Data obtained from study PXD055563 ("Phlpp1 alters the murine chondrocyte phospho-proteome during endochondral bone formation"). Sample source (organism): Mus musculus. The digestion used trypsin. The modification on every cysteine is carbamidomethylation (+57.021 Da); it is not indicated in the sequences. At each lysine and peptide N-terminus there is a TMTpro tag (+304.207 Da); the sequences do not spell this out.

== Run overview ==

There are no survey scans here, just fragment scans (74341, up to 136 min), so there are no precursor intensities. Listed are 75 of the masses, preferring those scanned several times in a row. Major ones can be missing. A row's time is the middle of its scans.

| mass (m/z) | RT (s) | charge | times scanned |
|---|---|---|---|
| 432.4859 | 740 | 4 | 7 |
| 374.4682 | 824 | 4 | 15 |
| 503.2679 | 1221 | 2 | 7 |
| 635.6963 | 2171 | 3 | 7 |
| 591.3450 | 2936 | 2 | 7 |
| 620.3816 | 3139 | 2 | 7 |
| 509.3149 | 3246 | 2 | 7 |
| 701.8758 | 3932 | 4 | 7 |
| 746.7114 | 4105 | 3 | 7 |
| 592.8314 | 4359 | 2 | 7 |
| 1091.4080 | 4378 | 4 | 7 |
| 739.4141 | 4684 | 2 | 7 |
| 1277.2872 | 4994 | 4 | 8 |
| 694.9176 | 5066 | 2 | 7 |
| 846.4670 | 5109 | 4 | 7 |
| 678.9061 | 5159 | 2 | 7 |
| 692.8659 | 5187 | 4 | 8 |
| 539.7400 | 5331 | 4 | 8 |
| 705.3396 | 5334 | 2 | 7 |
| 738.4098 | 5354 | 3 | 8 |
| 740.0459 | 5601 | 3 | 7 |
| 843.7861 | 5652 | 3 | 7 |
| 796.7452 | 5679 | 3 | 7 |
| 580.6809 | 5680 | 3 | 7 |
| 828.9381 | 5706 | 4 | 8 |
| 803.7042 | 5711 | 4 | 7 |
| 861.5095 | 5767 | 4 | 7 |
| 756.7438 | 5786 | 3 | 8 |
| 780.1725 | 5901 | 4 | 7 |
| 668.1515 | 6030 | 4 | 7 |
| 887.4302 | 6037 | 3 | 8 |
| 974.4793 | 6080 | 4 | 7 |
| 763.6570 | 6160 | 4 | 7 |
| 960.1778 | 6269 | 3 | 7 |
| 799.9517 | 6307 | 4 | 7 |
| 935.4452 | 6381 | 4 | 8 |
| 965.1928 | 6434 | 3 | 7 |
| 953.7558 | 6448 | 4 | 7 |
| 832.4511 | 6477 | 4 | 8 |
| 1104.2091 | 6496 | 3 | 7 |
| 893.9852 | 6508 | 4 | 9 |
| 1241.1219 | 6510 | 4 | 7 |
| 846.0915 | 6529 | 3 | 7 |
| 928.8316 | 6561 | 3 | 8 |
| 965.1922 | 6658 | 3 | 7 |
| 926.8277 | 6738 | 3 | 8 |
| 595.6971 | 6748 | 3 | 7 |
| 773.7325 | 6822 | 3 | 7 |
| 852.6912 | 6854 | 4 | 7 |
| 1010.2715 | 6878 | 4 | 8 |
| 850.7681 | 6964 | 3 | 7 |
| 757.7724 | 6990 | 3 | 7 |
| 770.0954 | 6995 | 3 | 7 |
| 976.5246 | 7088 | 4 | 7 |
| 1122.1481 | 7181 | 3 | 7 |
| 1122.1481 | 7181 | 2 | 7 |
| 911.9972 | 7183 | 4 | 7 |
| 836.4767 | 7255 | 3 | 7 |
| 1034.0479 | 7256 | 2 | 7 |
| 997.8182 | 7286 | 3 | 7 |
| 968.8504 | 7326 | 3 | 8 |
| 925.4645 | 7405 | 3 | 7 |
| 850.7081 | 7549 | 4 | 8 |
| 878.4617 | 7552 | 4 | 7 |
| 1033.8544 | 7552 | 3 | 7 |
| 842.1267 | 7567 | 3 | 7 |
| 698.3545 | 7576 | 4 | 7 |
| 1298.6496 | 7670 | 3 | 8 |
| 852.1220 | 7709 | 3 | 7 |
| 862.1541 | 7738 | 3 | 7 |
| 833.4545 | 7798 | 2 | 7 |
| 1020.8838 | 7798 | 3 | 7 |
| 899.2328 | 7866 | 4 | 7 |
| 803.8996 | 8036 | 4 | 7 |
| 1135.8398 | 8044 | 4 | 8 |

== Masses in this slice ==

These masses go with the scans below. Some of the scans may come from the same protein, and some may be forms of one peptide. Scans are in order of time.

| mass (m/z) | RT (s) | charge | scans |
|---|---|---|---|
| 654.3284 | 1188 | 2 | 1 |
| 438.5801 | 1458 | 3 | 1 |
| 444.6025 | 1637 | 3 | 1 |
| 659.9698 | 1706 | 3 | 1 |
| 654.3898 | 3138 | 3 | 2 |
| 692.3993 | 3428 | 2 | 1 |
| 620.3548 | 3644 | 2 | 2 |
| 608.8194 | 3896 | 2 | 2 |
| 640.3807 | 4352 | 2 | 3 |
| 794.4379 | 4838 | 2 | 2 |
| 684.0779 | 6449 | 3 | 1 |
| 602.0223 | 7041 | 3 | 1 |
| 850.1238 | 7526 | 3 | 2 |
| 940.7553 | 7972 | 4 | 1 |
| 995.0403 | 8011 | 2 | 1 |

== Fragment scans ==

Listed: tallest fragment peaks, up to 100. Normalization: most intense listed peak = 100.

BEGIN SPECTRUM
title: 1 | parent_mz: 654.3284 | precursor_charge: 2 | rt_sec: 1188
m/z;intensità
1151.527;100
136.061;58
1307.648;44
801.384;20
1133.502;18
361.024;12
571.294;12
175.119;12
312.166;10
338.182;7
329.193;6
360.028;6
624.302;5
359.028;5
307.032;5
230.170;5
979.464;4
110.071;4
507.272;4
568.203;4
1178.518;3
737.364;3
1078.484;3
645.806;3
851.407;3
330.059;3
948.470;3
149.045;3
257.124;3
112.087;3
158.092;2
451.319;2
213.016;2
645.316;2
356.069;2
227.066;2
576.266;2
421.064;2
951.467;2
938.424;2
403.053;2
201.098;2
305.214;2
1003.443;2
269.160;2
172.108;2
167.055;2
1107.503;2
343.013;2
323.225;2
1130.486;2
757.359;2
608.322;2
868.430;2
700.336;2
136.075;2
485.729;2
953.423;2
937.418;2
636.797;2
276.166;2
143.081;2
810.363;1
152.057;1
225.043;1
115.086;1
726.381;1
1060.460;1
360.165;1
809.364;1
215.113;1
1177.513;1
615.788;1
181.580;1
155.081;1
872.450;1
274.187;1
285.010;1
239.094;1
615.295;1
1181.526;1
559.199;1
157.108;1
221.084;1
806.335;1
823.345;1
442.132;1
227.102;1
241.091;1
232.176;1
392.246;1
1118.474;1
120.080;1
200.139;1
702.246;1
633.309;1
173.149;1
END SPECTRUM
What it could be:
1. SDTEGGQPGR (prob. 99%)
Protein: Apoptotic chromatin condensation inducer in the nucleus (Acin1, Q9JIX8)
Matched peaks: immonium R-NH3 112.09; y1-H2O 157.11; y1-NH3 158.09; y1 175.12; y2-NH3 215.11; cleaved tag 305.21; y3-NH3 312.17; y3 329.19; b1 392.25; b2 507.27; y6 571.29; b3 608.32; y7 700.34; b4 737.36; y8 801.38; b6 851.41; a7 951.47; b7 979.46; precursor 1307.65

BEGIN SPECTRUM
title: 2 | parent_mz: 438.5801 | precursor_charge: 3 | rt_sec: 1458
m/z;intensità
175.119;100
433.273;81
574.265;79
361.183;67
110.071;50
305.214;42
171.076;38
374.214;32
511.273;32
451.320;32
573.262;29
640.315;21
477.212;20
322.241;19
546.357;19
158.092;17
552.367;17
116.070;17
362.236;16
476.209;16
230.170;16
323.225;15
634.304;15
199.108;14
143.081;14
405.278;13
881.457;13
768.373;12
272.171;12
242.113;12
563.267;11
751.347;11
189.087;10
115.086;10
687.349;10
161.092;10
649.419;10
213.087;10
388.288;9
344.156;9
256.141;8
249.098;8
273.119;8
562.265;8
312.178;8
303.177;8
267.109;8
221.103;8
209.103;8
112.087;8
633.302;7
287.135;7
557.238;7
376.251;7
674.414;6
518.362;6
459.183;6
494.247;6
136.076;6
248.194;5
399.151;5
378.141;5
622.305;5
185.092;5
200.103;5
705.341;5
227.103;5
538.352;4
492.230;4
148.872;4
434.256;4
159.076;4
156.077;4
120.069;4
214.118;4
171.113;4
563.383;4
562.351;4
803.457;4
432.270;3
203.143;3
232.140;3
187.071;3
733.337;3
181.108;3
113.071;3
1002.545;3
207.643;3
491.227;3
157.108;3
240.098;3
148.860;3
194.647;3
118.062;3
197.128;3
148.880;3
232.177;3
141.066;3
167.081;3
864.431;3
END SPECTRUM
What it could be:
1. QLQEHAQR (prob. 99%)
Protein: Zinc finger and BTB domain-containing protein 1 (Zbtb1, Q91VL9)
Matched peaks: immonium H 110.07; immonium R-NH3 112.09; y1-H2O 157.11; y1-NH3 158.09; y1 175.12; y4++ 256.14; y2 303.18; cleaved tag 305.21; y3 374.21; a1 405.28; b1 433.27; y4-NH3 494.25; y4 511.27; a2 518.36; b2 546.36; y5-H2O 622.31; y5 640.32; b3 674.41; y6-NH3 751.35; y6 768.37; b4 803.46; y7-NH3 864.43; y7 881.46

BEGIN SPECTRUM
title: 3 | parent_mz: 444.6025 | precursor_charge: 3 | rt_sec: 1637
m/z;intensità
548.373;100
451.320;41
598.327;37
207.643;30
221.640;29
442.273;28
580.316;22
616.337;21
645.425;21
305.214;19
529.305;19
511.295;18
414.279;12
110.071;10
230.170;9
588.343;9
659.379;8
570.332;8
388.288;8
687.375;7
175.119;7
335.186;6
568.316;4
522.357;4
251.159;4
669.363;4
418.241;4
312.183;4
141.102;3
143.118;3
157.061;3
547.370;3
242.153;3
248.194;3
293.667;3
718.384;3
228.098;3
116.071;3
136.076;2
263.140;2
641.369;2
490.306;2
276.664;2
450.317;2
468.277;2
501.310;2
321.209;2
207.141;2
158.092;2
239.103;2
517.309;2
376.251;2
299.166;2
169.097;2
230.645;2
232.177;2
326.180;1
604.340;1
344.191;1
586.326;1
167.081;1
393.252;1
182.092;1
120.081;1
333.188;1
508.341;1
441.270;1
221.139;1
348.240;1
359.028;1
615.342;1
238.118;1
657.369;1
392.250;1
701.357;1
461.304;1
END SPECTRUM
What it could be:
1. HSSAPPK (prob. 99%)
Protein: FACT complex subunit SPT16 (Supt16h, Q920B9) (or a close relative)
Matched peaks: immonium H 110.07; internal AP-CO 141.10; internal AP 169.10; b1++ 221.64; cleaved tag 305.21; b4-H2O++ 335.19; b4++ 344.19; a1 414.28; b1 442.27; y1 451.32; a2 501.31; b2-H2O 511.30; b2 529.31; y2 548.37; a3 588.34; b3-H2O 598.33; b3 616.34; y3 645.43; a4 659.38; b4-H2O 669.36; b4 687.38

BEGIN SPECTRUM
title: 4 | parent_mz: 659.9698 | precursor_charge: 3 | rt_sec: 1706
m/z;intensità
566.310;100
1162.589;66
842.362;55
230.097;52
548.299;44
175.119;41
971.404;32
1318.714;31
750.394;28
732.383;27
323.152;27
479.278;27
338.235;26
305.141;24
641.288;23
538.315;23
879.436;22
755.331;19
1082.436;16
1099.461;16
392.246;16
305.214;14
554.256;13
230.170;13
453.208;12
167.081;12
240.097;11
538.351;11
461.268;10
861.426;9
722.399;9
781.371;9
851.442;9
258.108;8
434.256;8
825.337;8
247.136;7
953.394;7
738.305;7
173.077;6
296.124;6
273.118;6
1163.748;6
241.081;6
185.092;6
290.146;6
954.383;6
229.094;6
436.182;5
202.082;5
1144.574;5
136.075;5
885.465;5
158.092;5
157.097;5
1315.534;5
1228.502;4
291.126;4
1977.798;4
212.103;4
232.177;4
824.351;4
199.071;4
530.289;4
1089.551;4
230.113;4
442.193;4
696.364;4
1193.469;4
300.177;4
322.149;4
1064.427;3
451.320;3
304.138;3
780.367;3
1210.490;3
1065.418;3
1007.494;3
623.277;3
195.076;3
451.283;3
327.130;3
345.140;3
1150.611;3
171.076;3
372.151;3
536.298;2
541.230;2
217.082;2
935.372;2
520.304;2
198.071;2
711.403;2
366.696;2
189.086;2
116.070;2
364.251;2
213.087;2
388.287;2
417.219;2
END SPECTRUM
What it could be:
1. SSSPSEQESNSTYDR (prob. 99%)
Protein: Discoidin domain-containing receptor 2 (Ddr2, Q62371)
Matched peaks: immonium Y 136.08; internal SP-CO 157.10; y1-NH3 158.09; internal SP-H2O 167.08; internal ST-H2O 171.08; y1 175.12; internal SP 185.09; internal ST 189.09; internal SE-H2O 199.07; internal SN 202.08; internal SE 217.08; internal EQ-CO 230.11; internal EQ-H2O 240.10; internal EQ 258.11; y2-NH3 273.12; y2 290.15; cleaved tag 305.21; internal SEQ-H2O 327.13; internal SEQ 345.14; a1 364.25; b1 392.25; y3-NH3 436.18; internal PSEQ 442.19; a2 451.28; y3 453.21; b2-H2O 461.27; b2 479.28; a3 538.32; y9-H2O++ 541.23; b3-H2O 548.30; y4 554.26; b3 566.31; y5-H2O 623.28; y5 641.29; a5 722.40; b5-H2O 732.38; y6-NH3 738.31; b5 750.39; y6 755.33; y7-H2O 824.35; y7-NH3 825.34; y7 842.36; a6 851.44; b6-H2O 861.43; b6 879.44; y8-H2O 953.39; y8-NH3 954.38; y8 971.40; b7 1007.49; y9-NH3 1082.44; y9 1099.46; y10-H2O 1210.49; y10 1228.50; y11 1315.53

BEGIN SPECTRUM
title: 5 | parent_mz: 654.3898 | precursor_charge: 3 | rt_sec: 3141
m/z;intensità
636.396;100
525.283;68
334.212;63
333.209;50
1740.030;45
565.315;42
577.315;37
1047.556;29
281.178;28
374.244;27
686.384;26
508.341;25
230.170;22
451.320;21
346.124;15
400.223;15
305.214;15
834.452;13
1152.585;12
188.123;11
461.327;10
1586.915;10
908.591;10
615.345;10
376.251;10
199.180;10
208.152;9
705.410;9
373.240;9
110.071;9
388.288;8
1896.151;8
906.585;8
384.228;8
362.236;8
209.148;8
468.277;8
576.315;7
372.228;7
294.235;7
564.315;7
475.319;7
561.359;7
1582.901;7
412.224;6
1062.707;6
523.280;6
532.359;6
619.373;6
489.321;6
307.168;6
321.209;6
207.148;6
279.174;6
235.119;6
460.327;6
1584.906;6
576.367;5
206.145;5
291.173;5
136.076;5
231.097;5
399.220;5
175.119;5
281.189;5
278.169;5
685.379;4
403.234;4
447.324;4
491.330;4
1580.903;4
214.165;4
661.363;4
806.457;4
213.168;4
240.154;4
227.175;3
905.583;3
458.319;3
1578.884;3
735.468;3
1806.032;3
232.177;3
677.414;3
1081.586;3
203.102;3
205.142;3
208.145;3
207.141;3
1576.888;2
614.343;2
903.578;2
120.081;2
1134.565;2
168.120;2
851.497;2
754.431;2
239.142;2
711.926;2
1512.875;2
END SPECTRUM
What it could be:
1. GITEEPM[Oxidation]KK (prob. 90%)
Protein: Apoptotic chromatin condensation inducer in the nucleus (Acin1, Q9JIX8)
Matched peaks: cleaved tag 305.21; b1 362.24; a2 447.32; y1 451.32; b2 475.32; b3 576.37; a4 677.41; b4 705.41; a5 806.46; b5 834.45; y8-NH3 1582.90

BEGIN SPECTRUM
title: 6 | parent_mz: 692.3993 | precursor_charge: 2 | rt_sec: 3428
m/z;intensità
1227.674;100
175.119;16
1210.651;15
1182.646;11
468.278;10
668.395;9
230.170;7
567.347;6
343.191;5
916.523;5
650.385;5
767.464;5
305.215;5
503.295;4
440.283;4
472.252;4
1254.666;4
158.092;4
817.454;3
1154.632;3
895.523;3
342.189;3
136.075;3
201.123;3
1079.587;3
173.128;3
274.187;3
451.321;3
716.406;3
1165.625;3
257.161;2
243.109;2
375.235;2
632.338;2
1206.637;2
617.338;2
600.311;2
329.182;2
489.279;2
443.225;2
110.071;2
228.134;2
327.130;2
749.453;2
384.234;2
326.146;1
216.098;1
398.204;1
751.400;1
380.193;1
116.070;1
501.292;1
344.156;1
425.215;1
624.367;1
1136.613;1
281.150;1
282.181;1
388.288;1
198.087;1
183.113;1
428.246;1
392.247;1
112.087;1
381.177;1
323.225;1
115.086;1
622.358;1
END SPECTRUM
What it could be:
1. YVTVQNTVR (prob. 99%)
Protein: Acyl-coenzyme A thioesterase 9, mitochondrial (Acot9, Q9R0X4) (or a close relative)
Matched peaks: immonium R-NH3 112.09; immonium Y 136.08; y1-NH3 158.09; y1 175.12; y2-NH3 257.16; y2 274.19; cleaved tag 305.22; internal QNT-H2O 326.15; internal TVQ 329.18; internal QNT 344.16; y3 375.24; a1 440.28; internal TVQN 443.23; b1 468.28; y4-NH3 472.25; y4 489.28; b2 567.35; y5-NH3 600.31; y5 617.34; b3-H2O 650.39; b3 668.40; y6 716.41; b4-H2O 749.45; b4 767.46; y7 817.45; b5 895.52; y8 916.52
Probable co-eluting peptide: SMVEEGTGLR/2 at m/z 691.87, with y5 503.30; b3 622.36; y6 632.34; b4 751.40

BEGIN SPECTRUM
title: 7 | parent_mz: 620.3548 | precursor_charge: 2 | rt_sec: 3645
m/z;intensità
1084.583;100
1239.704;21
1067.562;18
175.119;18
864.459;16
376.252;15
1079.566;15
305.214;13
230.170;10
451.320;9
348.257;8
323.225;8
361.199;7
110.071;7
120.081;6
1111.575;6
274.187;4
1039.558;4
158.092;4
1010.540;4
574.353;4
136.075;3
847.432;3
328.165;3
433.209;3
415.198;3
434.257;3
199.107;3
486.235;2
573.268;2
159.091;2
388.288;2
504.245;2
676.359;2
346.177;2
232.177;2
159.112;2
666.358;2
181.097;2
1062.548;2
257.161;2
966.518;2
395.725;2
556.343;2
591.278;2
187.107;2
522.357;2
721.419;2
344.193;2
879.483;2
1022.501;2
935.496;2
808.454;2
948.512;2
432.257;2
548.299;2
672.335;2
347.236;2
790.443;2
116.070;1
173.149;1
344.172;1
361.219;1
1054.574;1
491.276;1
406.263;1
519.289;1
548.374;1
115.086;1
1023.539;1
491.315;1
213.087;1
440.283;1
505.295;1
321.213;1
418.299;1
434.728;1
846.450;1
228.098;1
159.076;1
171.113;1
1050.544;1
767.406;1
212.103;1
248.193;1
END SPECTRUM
What it could be:
1. APTFSASVR (prob. 99%)
Protein: Apoptotic chromatin condensation inducer in the nucleus (Acin1, Q9JIX8)
Matched peaks: immonium F 120.08; y1-NH3 158.09; y1 175.12; y2-NH3 257.16; y2 274.19; cleaved tag 305.21; internal PTF-H2O 328.17; y3-NH3 344.19; internal PTF 346.18; a1 348.26; y3 361.22; b1 376.25; y4 432.26; internal PTFS 433.21; internal PTFSA 504.25; y5 519.29; b3-H2O 556.34; b3 574.35; internal PTFSAS 591.28; y6 666.36; b4 721.42; y7 767.41; b5-H2O 790.44; b5 808.45; y8-H2O 846.45; y8-NH3 847.43; y8 864.46; b6 879.48; b7-H2O 948.51; b7 966.52; precursor 1239.70

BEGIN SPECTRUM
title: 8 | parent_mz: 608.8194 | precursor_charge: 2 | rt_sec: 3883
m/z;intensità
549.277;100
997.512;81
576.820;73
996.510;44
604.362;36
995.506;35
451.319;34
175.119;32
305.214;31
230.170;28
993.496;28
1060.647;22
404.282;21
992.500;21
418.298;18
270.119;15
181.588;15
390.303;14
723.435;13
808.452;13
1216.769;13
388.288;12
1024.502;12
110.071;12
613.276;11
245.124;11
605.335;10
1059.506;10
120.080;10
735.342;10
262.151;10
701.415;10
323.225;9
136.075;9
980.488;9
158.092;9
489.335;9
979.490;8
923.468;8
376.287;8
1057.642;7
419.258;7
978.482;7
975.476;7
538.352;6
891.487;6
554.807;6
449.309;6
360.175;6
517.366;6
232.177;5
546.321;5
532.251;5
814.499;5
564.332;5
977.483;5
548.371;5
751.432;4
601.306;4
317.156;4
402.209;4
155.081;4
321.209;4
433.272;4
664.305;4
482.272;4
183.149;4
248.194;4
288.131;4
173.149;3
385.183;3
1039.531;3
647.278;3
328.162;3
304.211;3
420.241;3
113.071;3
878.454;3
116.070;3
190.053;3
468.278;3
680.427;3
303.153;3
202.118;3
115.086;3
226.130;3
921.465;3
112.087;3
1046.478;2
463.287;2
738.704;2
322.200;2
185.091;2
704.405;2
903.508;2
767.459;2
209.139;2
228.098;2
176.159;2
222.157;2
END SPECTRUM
What it could be:
1. IADFGM[Oxidation]SR (prob. 99%)
Protein: Discoidin domain-containing receptor 2 (Ddr2, Q62371) (or a close relative)
Matched peaks: immonium R-NH3 112.09; immonium F 120.08; y1-NH3 158.09; y1 175.12; y2-NH3 245.12; y2 262.15; cleaved tag 305.21; a1 390.30; y4-CH4SO 402.21; b1 418.30; b2 489.34; y5-CH4SO 549.28; precursor-CH4SO++ 576.82; b3 604.36; y5 613.28; y6-CH4SO 664.31; a4 723.44; y7-CH4SO 735.34; b4 751.43; b5 808.45; b6-CH4SO 891.49; b7-H2O 1024.50

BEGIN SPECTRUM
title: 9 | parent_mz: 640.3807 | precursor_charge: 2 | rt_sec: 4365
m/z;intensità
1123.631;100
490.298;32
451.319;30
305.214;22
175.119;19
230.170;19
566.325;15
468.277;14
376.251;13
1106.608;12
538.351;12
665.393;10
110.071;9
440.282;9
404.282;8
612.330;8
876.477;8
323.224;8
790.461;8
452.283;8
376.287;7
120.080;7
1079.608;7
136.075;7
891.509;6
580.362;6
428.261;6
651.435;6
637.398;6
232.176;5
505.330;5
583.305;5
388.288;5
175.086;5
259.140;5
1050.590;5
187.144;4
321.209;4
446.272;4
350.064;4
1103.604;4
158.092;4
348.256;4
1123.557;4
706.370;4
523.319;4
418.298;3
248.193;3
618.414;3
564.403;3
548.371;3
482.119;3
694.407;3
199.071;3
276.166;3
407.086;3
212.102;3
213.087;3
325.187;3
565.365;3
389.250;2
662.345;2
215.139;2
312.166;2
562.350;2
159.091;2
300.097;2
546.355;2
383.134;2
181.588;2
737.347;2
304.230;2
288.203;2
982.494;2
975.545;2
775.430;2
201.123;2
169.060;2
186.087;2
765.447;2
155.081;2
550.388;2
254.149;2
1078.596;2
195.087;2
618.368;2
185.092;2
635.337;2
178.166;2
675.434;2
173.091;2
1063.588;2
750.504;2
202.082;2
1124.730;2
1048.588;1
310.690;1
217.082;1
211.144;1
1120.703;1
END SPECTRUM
What it could be:
1. VTLGDTLTR (prob. 99%)
Protein: Apoptotic chromatin condensation inducer in the nucleus (Acin1, Q9JIX8)
Matched peaks: y1-NH3 158.09; y1 175.12; y2-NH3 259.14; y2 276.17; cleaved tag 305.21; a1 376.29; y3 389.25; b1 404.28; y4 490.30; b2 505.33; b3 618.41; y6 662.35; b4 675.43; y7 775.43; b5 790.46; y8 876.48; b6 891.51

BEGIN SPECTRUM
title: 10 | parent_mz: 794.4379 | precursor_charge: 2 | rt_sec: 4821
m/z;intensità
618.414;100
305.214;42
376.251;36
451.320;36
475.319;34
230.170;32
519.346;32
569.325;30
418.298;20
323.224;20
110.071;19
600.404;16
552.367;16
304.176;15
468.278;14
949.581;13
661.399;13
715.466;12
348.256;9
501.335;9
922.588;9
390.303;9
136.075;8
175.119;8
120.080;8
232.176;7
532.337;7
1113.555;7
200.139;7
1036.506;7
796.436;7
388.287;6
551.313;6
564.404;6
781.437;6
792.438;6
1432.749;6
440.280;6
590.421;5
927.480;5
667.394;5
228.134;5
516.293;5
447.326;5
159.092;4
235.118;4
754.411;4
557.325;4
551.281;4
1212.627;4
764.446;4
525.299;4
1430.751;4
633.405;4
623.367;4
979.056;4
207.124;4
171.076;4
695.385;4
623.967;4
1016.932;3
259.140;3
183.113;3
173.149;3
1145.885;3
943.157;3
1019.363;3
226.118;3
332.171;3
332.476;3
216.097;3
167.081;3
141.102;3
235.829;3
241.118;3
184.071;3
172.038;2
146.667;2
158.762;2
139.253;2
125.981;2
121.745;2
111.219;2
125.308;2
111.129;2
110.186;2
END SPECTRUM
What it could be:
1. AVWMEDTK (prob. 99%)
Protein: Acyl-coenzyme A thioesterase 9, mitochondrial (Acot9, Q9R0X4) (or a close relative)
Matched peaks: immonium W 159.09; cleaved tag 305.21; a1 348.26; b1 376.25; a2 447.33; y1 451.32; b2 475.32; y2 552.37; a3 633.41; b3 661.40; y3 667.39; a4 764.45; b4 792.44; y4 796.44; y5 927.48; b6 1036.51; y6 1113.56; y7 1212.63

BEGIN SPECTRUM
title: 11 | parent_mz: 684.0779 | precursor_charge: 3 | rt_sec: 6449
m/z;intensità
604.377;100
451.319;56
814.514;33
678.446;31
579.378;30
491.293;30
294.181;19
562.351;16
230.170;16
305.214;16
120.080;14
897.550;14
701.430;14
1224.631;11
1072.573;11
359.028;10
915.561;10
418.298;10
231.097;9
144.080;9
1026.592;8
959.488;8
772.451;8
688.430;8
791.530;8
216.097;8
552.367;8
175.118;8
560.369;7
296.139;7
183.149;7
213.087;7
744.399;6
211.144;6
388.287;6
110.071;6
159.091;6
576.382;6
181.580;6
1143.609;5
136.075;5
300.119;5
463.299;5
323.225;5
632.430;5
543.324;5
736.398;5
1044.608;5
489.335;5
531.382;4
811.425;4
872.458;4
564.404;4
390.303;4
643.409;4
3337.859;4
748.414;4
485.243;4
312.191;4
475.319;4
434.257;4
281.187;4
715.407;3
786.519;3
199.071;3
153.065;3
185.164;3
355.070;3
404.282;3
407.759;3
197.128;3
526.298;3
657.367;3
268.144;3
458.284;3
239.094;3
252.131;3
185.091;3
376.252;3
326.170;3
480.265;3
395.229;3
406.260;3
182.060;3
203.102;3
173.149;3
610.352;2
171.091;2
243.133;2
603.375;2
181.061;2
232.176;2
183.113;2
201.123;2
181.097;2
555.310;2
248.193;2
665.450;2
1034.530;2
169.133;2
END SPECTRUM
What it could be:
1. WLPLTESQIVQK (prob. 99%)
Protein: Apoptotic chromatin condensation inducer in the nucleus (Acin1, Q9JIX8)
Matched peaks: immonium W 159.09; internal LP-CO 183.15; internal TE-CO 203.10; internal LP 211.14; internal TE-H2O 213.09; internal SQ 216.10; internal TE 231.10; internal PLT-H2O 294.18; cleaved tag 305.21; internal PLT 312.19; y1 451.32; a1 463.30; b1 491.29; y2-NH3 562.35; a2 576.38; y2 579.38; b2 604.38; y8-NH3++ 610.35; y3 678.45; b3 701.43; y10-NH3++ 715.41; a4 786.52; y4 791.53; b4 814.51; b5-H2O 897.55; b5 915.56; b6-H2O 1026.59; b6 1044.61

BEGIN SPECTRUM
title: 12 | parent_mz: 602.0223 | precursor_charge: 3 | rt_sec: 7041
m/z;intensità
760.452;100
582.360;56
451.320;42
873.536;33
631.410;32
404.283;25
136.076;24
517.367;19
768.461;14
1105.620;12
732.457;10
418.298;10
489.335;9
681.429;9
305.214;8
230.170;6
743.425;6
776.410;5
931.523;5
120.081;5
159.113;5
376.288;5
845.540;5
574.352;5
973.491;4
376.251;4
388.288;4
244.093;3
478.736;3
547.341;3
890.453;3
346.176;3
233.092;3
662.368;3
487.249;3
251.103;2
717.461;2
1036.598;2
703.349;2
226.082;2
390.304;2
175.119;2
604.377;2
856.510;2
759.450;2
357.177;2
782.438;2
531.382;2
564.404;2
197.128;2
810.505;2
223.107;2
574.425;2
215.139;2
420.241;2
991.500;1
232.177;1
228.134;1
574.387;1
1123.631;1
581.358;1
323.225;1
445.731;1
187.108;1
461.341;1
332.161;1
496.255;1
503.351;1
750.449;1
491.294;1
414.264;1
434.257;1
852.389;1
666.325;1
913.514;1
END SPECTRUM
What it could be:
1. VLNELYSVMK (prob. 99%)
Protein: SLIT-ROBO Rho GTPase-activating protein 2 (Srgap2, Q91Z67)
Matched peaks: immonium Y 136.08; internal SV-CO 159.11; internal SV 187.11; internal YS-CO 223.11; internal NE-H2O 226.08; internal LN 228.13; internal YS-H2O 233.09; internal NE 244.09; internal YS 251.10; cleaved tag 305.21; internal LNE 357.18; a1 376.29; b1 404.28; y1 451.32; b2 517.37; y2 582.36; b3 631.41; y3 681.43; a4 732.46; b4-NH3 743.43; y4-H2O 750.45; b4 760.45; y4 768.46; a5 845.54; b5-NH3 856.51; b5 873.54; y5-H2O 913.51; y5 931.52; b6 1036.60; b7-H2O 1105.62; b7 1123.63

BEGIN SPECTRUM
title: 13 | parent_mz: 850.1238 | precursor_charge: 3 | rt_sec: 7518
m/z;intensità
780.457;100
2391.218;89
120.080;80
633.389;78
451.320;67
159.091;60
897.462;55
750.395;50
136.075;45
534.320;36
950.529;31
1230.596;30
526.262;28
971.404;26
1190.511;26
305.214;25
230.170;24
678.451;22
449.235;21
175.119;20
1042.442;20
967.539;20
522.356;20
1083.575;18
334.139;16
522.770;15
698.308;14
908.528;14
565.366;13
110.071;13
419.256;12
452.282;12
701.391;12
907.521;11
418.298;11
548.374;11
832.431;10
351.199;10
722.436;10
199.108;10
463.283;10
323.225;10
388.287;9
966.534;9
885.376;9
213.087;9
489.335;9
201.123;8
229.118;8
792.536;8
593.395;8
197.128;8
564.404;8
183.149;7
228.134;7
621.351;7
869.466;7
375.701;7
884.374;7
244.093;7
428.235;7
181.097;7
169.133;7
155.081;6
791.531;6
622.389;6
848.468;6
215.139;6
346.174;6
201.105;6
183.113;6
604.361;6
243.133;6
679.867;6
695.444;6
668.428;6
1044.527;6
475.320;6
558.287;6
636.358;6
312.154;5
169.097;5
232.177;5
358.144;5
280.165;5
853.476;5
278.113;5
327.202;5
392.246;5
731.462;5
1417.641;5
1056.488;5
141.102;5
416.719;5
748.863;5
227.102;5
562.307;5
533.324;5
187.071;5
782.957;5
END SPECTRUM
What it could be:
1. SASAEFFADIALAPMEAAK (prob. 98%)
Protein: Solute carrier family 25 member 3 (Slc25a3, Q8VEM8)
Matched peaks: immonium F 120.08; cleaved tag 305.21; internal FAD 334.14; internal PME 358.14; b1 392.25; y1 451.32; b2 463.28; y2 522.36; y3 593.40; b4 621.35; y4 722.44; b5 750.40; y5 853.48; a6 869.47; b6 897.46; y6 950.53; b7 1044.53; b9 1230.60

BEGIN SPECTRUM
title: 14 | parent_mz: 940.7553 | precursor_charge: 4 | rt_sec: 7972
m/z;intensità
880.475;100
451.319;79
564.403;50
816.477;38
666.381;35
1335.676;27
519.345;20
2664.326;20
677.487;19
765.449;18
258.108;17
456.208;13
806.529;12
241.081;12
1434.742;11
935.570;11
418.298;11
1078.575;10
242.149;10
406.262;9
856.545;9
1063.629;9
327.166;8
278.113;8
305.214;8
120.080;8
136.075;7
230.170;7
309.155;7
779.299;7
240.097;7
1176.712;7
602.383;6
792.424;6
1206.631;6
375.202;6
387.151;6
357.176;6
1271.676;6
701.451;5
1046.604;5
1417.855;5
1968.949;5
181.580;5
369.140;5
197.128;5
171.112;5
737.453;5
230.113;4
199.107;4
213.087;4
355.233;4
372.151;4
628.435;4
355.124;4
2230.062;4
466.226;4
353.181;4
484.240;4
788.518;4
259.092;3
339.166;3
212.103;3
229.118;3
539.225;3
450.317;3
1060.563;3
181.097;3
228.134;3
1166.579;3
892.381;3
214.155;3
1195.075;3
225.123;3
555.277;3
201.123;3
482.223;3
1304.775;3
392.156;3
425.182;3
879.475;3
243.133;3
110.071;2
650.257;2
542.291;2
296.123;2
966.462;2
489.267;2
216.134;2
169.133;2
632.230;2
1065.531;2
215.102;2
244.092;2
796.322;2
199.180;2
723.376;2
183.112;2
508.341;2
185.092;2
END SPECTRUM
What it could be:
1. TLM[Oxidation]VDPTQEVQENYNFLLQLQEELLK (prob. 99%)
Protein: FACT complex subunit SPT16 (Supt16h, Q920B9)
Matched peaks: immonium F 120.08; immonium Y 136.08; internal PT-CO 171.11; internal PT-H2O 181.10; internal DP-CO 185.09; internal PT 199.11; internal EV-CO 201.12; internal TQ-H2O 212.10; internal DP 213.09; internal LQ-CO 214.16; internal VD 215.10; internal EL-H2O 225.12; internal VQ 228.13; internal EV 229.12; internal TQ 230.11; internal QE-H2O 240.10; internal EE-H2O 241.08; internal LQ 242.15; internal EL 243.13; internal EN 244.09; internal QE 258.11; internal EE 259.09; internal NY 278.11; cleaved tag 305.21; internal PTQ-H2O 309.16; internal PTQ 327.17; internal QEV-H2O 339.17; internal LLQ 355.23; internal QEV 357.18; internal QEE-H2O 369.14; internal QEN 372.15; internal NFL 375.20; internal QEE 387.15; internal NYN 392.16; b1 406.26; internal YNF 425.18; y1 451.32; internal PTQE 456.21; b2 519.35; internal NYNF 539.23; internal PTQEV 555.28; y2 564.40; b3-CH4SO 602.38; b3 666.38; y3 677.49; b4-CH4SO 701.45; a4 737.45; b4 765.45; y4-H2O 788.52; y4 806.53; b5-CH4SO 816.48; b5 880.48; y5 935.57; y6-NH3 1046.60; b7-H2O 1060.56; y6 1063.63; b7 1078.58; y7 1176.71; b8 1206.63; b9-CH4SO 1271.68; y8 1304.78; b9 1335.68; y9 1417.86; b10 1434.74; b14 1968.95; b16 2230.06

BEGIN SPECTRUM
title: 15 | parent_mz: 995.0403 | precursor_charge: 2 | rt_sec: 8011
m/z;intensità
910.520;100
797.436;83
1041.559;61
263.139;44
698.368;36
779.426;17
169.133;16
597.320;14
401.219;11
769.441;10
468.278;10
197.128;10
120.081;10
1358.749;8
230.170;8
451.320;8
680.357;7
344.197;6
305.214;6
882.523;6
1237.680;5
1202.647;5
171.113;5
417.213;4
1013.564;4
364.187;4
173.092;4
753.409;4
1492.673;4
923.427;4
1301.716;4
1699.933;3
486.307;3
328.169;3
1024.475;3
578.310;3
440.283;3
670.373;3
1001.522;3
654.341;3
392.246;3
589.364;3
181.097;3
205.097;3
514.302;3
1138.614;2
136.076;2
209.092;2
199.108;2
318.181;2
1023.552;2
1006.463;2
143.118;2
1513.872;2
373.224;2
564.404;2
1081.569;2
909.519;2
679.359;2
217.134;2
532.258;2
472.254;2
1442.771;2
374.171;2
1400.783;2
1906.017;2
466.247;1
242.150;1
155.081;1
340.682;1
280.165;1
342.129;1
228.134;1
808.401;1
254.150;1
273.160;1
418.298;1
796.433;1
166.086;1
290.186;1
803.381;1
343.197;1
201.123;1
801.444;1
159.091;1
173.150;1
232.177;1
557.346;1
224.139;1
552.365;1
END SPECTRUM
What it could be:
1. YETVIMPVFGIATPF (prob. 99%)
Protein: FACT complex subunit SPT16 (Supt16h, Q920B9)
Matched peaks: immonium F 120.08; immonium Y 136.08; internal GI-CO 143.12; internal AT-H2O 155.08; y1 166.09; internal PV-CO 169.13; internal GI 171.11; internal AT 173.09; internal TP-H2O 181.10; internal PV 197.13; internal TP 199.11; internal TV 201.12; internal FG 205.10; internal GIA 242.15; y2 263.14; cleaved tag 305.21; internal FGI 318.18; internal MPV 328.17; internal GIAT 343.20; internal PVF 344.20; y3 364.19; internal PVFG 401.22; y4-H2O 417.21; a1 440.28; b1 468.28; internal PVFGI 514.30; b2 597.32; a3 670.37; b3-H2O 680.36; b3 698.37; a4 769.44; b4-H2O 779.43; b4 797.44; a5 882.52; b5 910.52; a6 1013.56; b6-H2O 1023.55; b6 1041.56; b7 1138.61; b8 1237.68

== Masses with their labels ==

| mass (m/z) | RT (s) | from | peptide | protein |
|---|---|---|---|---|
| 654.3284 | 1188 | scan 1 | SDTEGGQPGR | Acin1 |
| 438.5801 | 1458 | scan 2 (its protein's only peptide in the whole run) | QLQEHAQR | Zbtb1 (rests on one peptide) |
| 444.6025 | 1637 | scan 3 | HSSAPPK | Supt16h (or a close relative) |
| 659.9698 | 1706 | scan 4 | SSSPSEQESNSTYDR | Ddr2 |
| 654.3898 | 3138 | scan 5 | GITEEPM[Oxidation]KK | Acin1 |
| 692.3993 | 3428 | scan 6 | YVTVQNTVR | Acot9 (or a close relative) |
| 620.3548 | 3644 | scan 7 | APTFSASVR | Acin1 |
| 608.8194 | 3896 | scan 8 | IADFGM[Oxidation]SR | Ddr2 (or a close relative) |
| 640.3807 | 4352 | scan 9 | VTLGDTLTR | Acin1 |
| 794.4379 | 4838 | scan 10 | AVWMEDTK | Acot9 (or a close relative) |
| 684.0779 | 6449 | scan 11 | WLPLTESQIVQK | Acin1 |
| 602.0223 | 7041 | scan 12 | VLNELYSVMK | Srgap2 |
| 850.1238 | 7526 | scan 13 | SASAEFFADIALAPMEAAK | Slc25a3 |
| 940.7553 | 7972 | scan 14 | TLM[Oxidation]VDPTQEVQENYNFLLQLQEELLK | Supt16h |
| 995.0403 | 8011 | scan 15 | YETVIMPVFGIATPF | Supt16h |

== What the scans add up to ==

- Scans 1, 5, 7, 9 and 11: 5 peptides of Apoptotic chromatin condensation inducer in the nucleus (Acin1, Q9JIX8). These scans cover residues 541-549, 697-705, 838-847, 970-978 and 1225-1236 of its 1338 residues.
- Scans 3, 14 and 15: 3 peptides of FACT complex subunit SPT16 (Supt16h, Q920B9). These scans cover residues 289-314, 535-549 and 1037-1043 of its 1047 residues. 1 of the peptides could also come from a close relative.
- Scans 4 and 8: 2 peptides of Discoidin domain-containing receptor 2 (Ddr2, Q62371). These scans cover residues 459-473 and 725-732 of its 854 residues. 1 of the peptides could also come from a close relative.
- Scans 6 and 10: 2 peptides of Acyl-coenzyme A thioesterase 9, mitochondrial (Acot9, Q9R0X4). These scans cover residues 103-111 and 285-292 of its 439 residues. Each could also come from a close relative.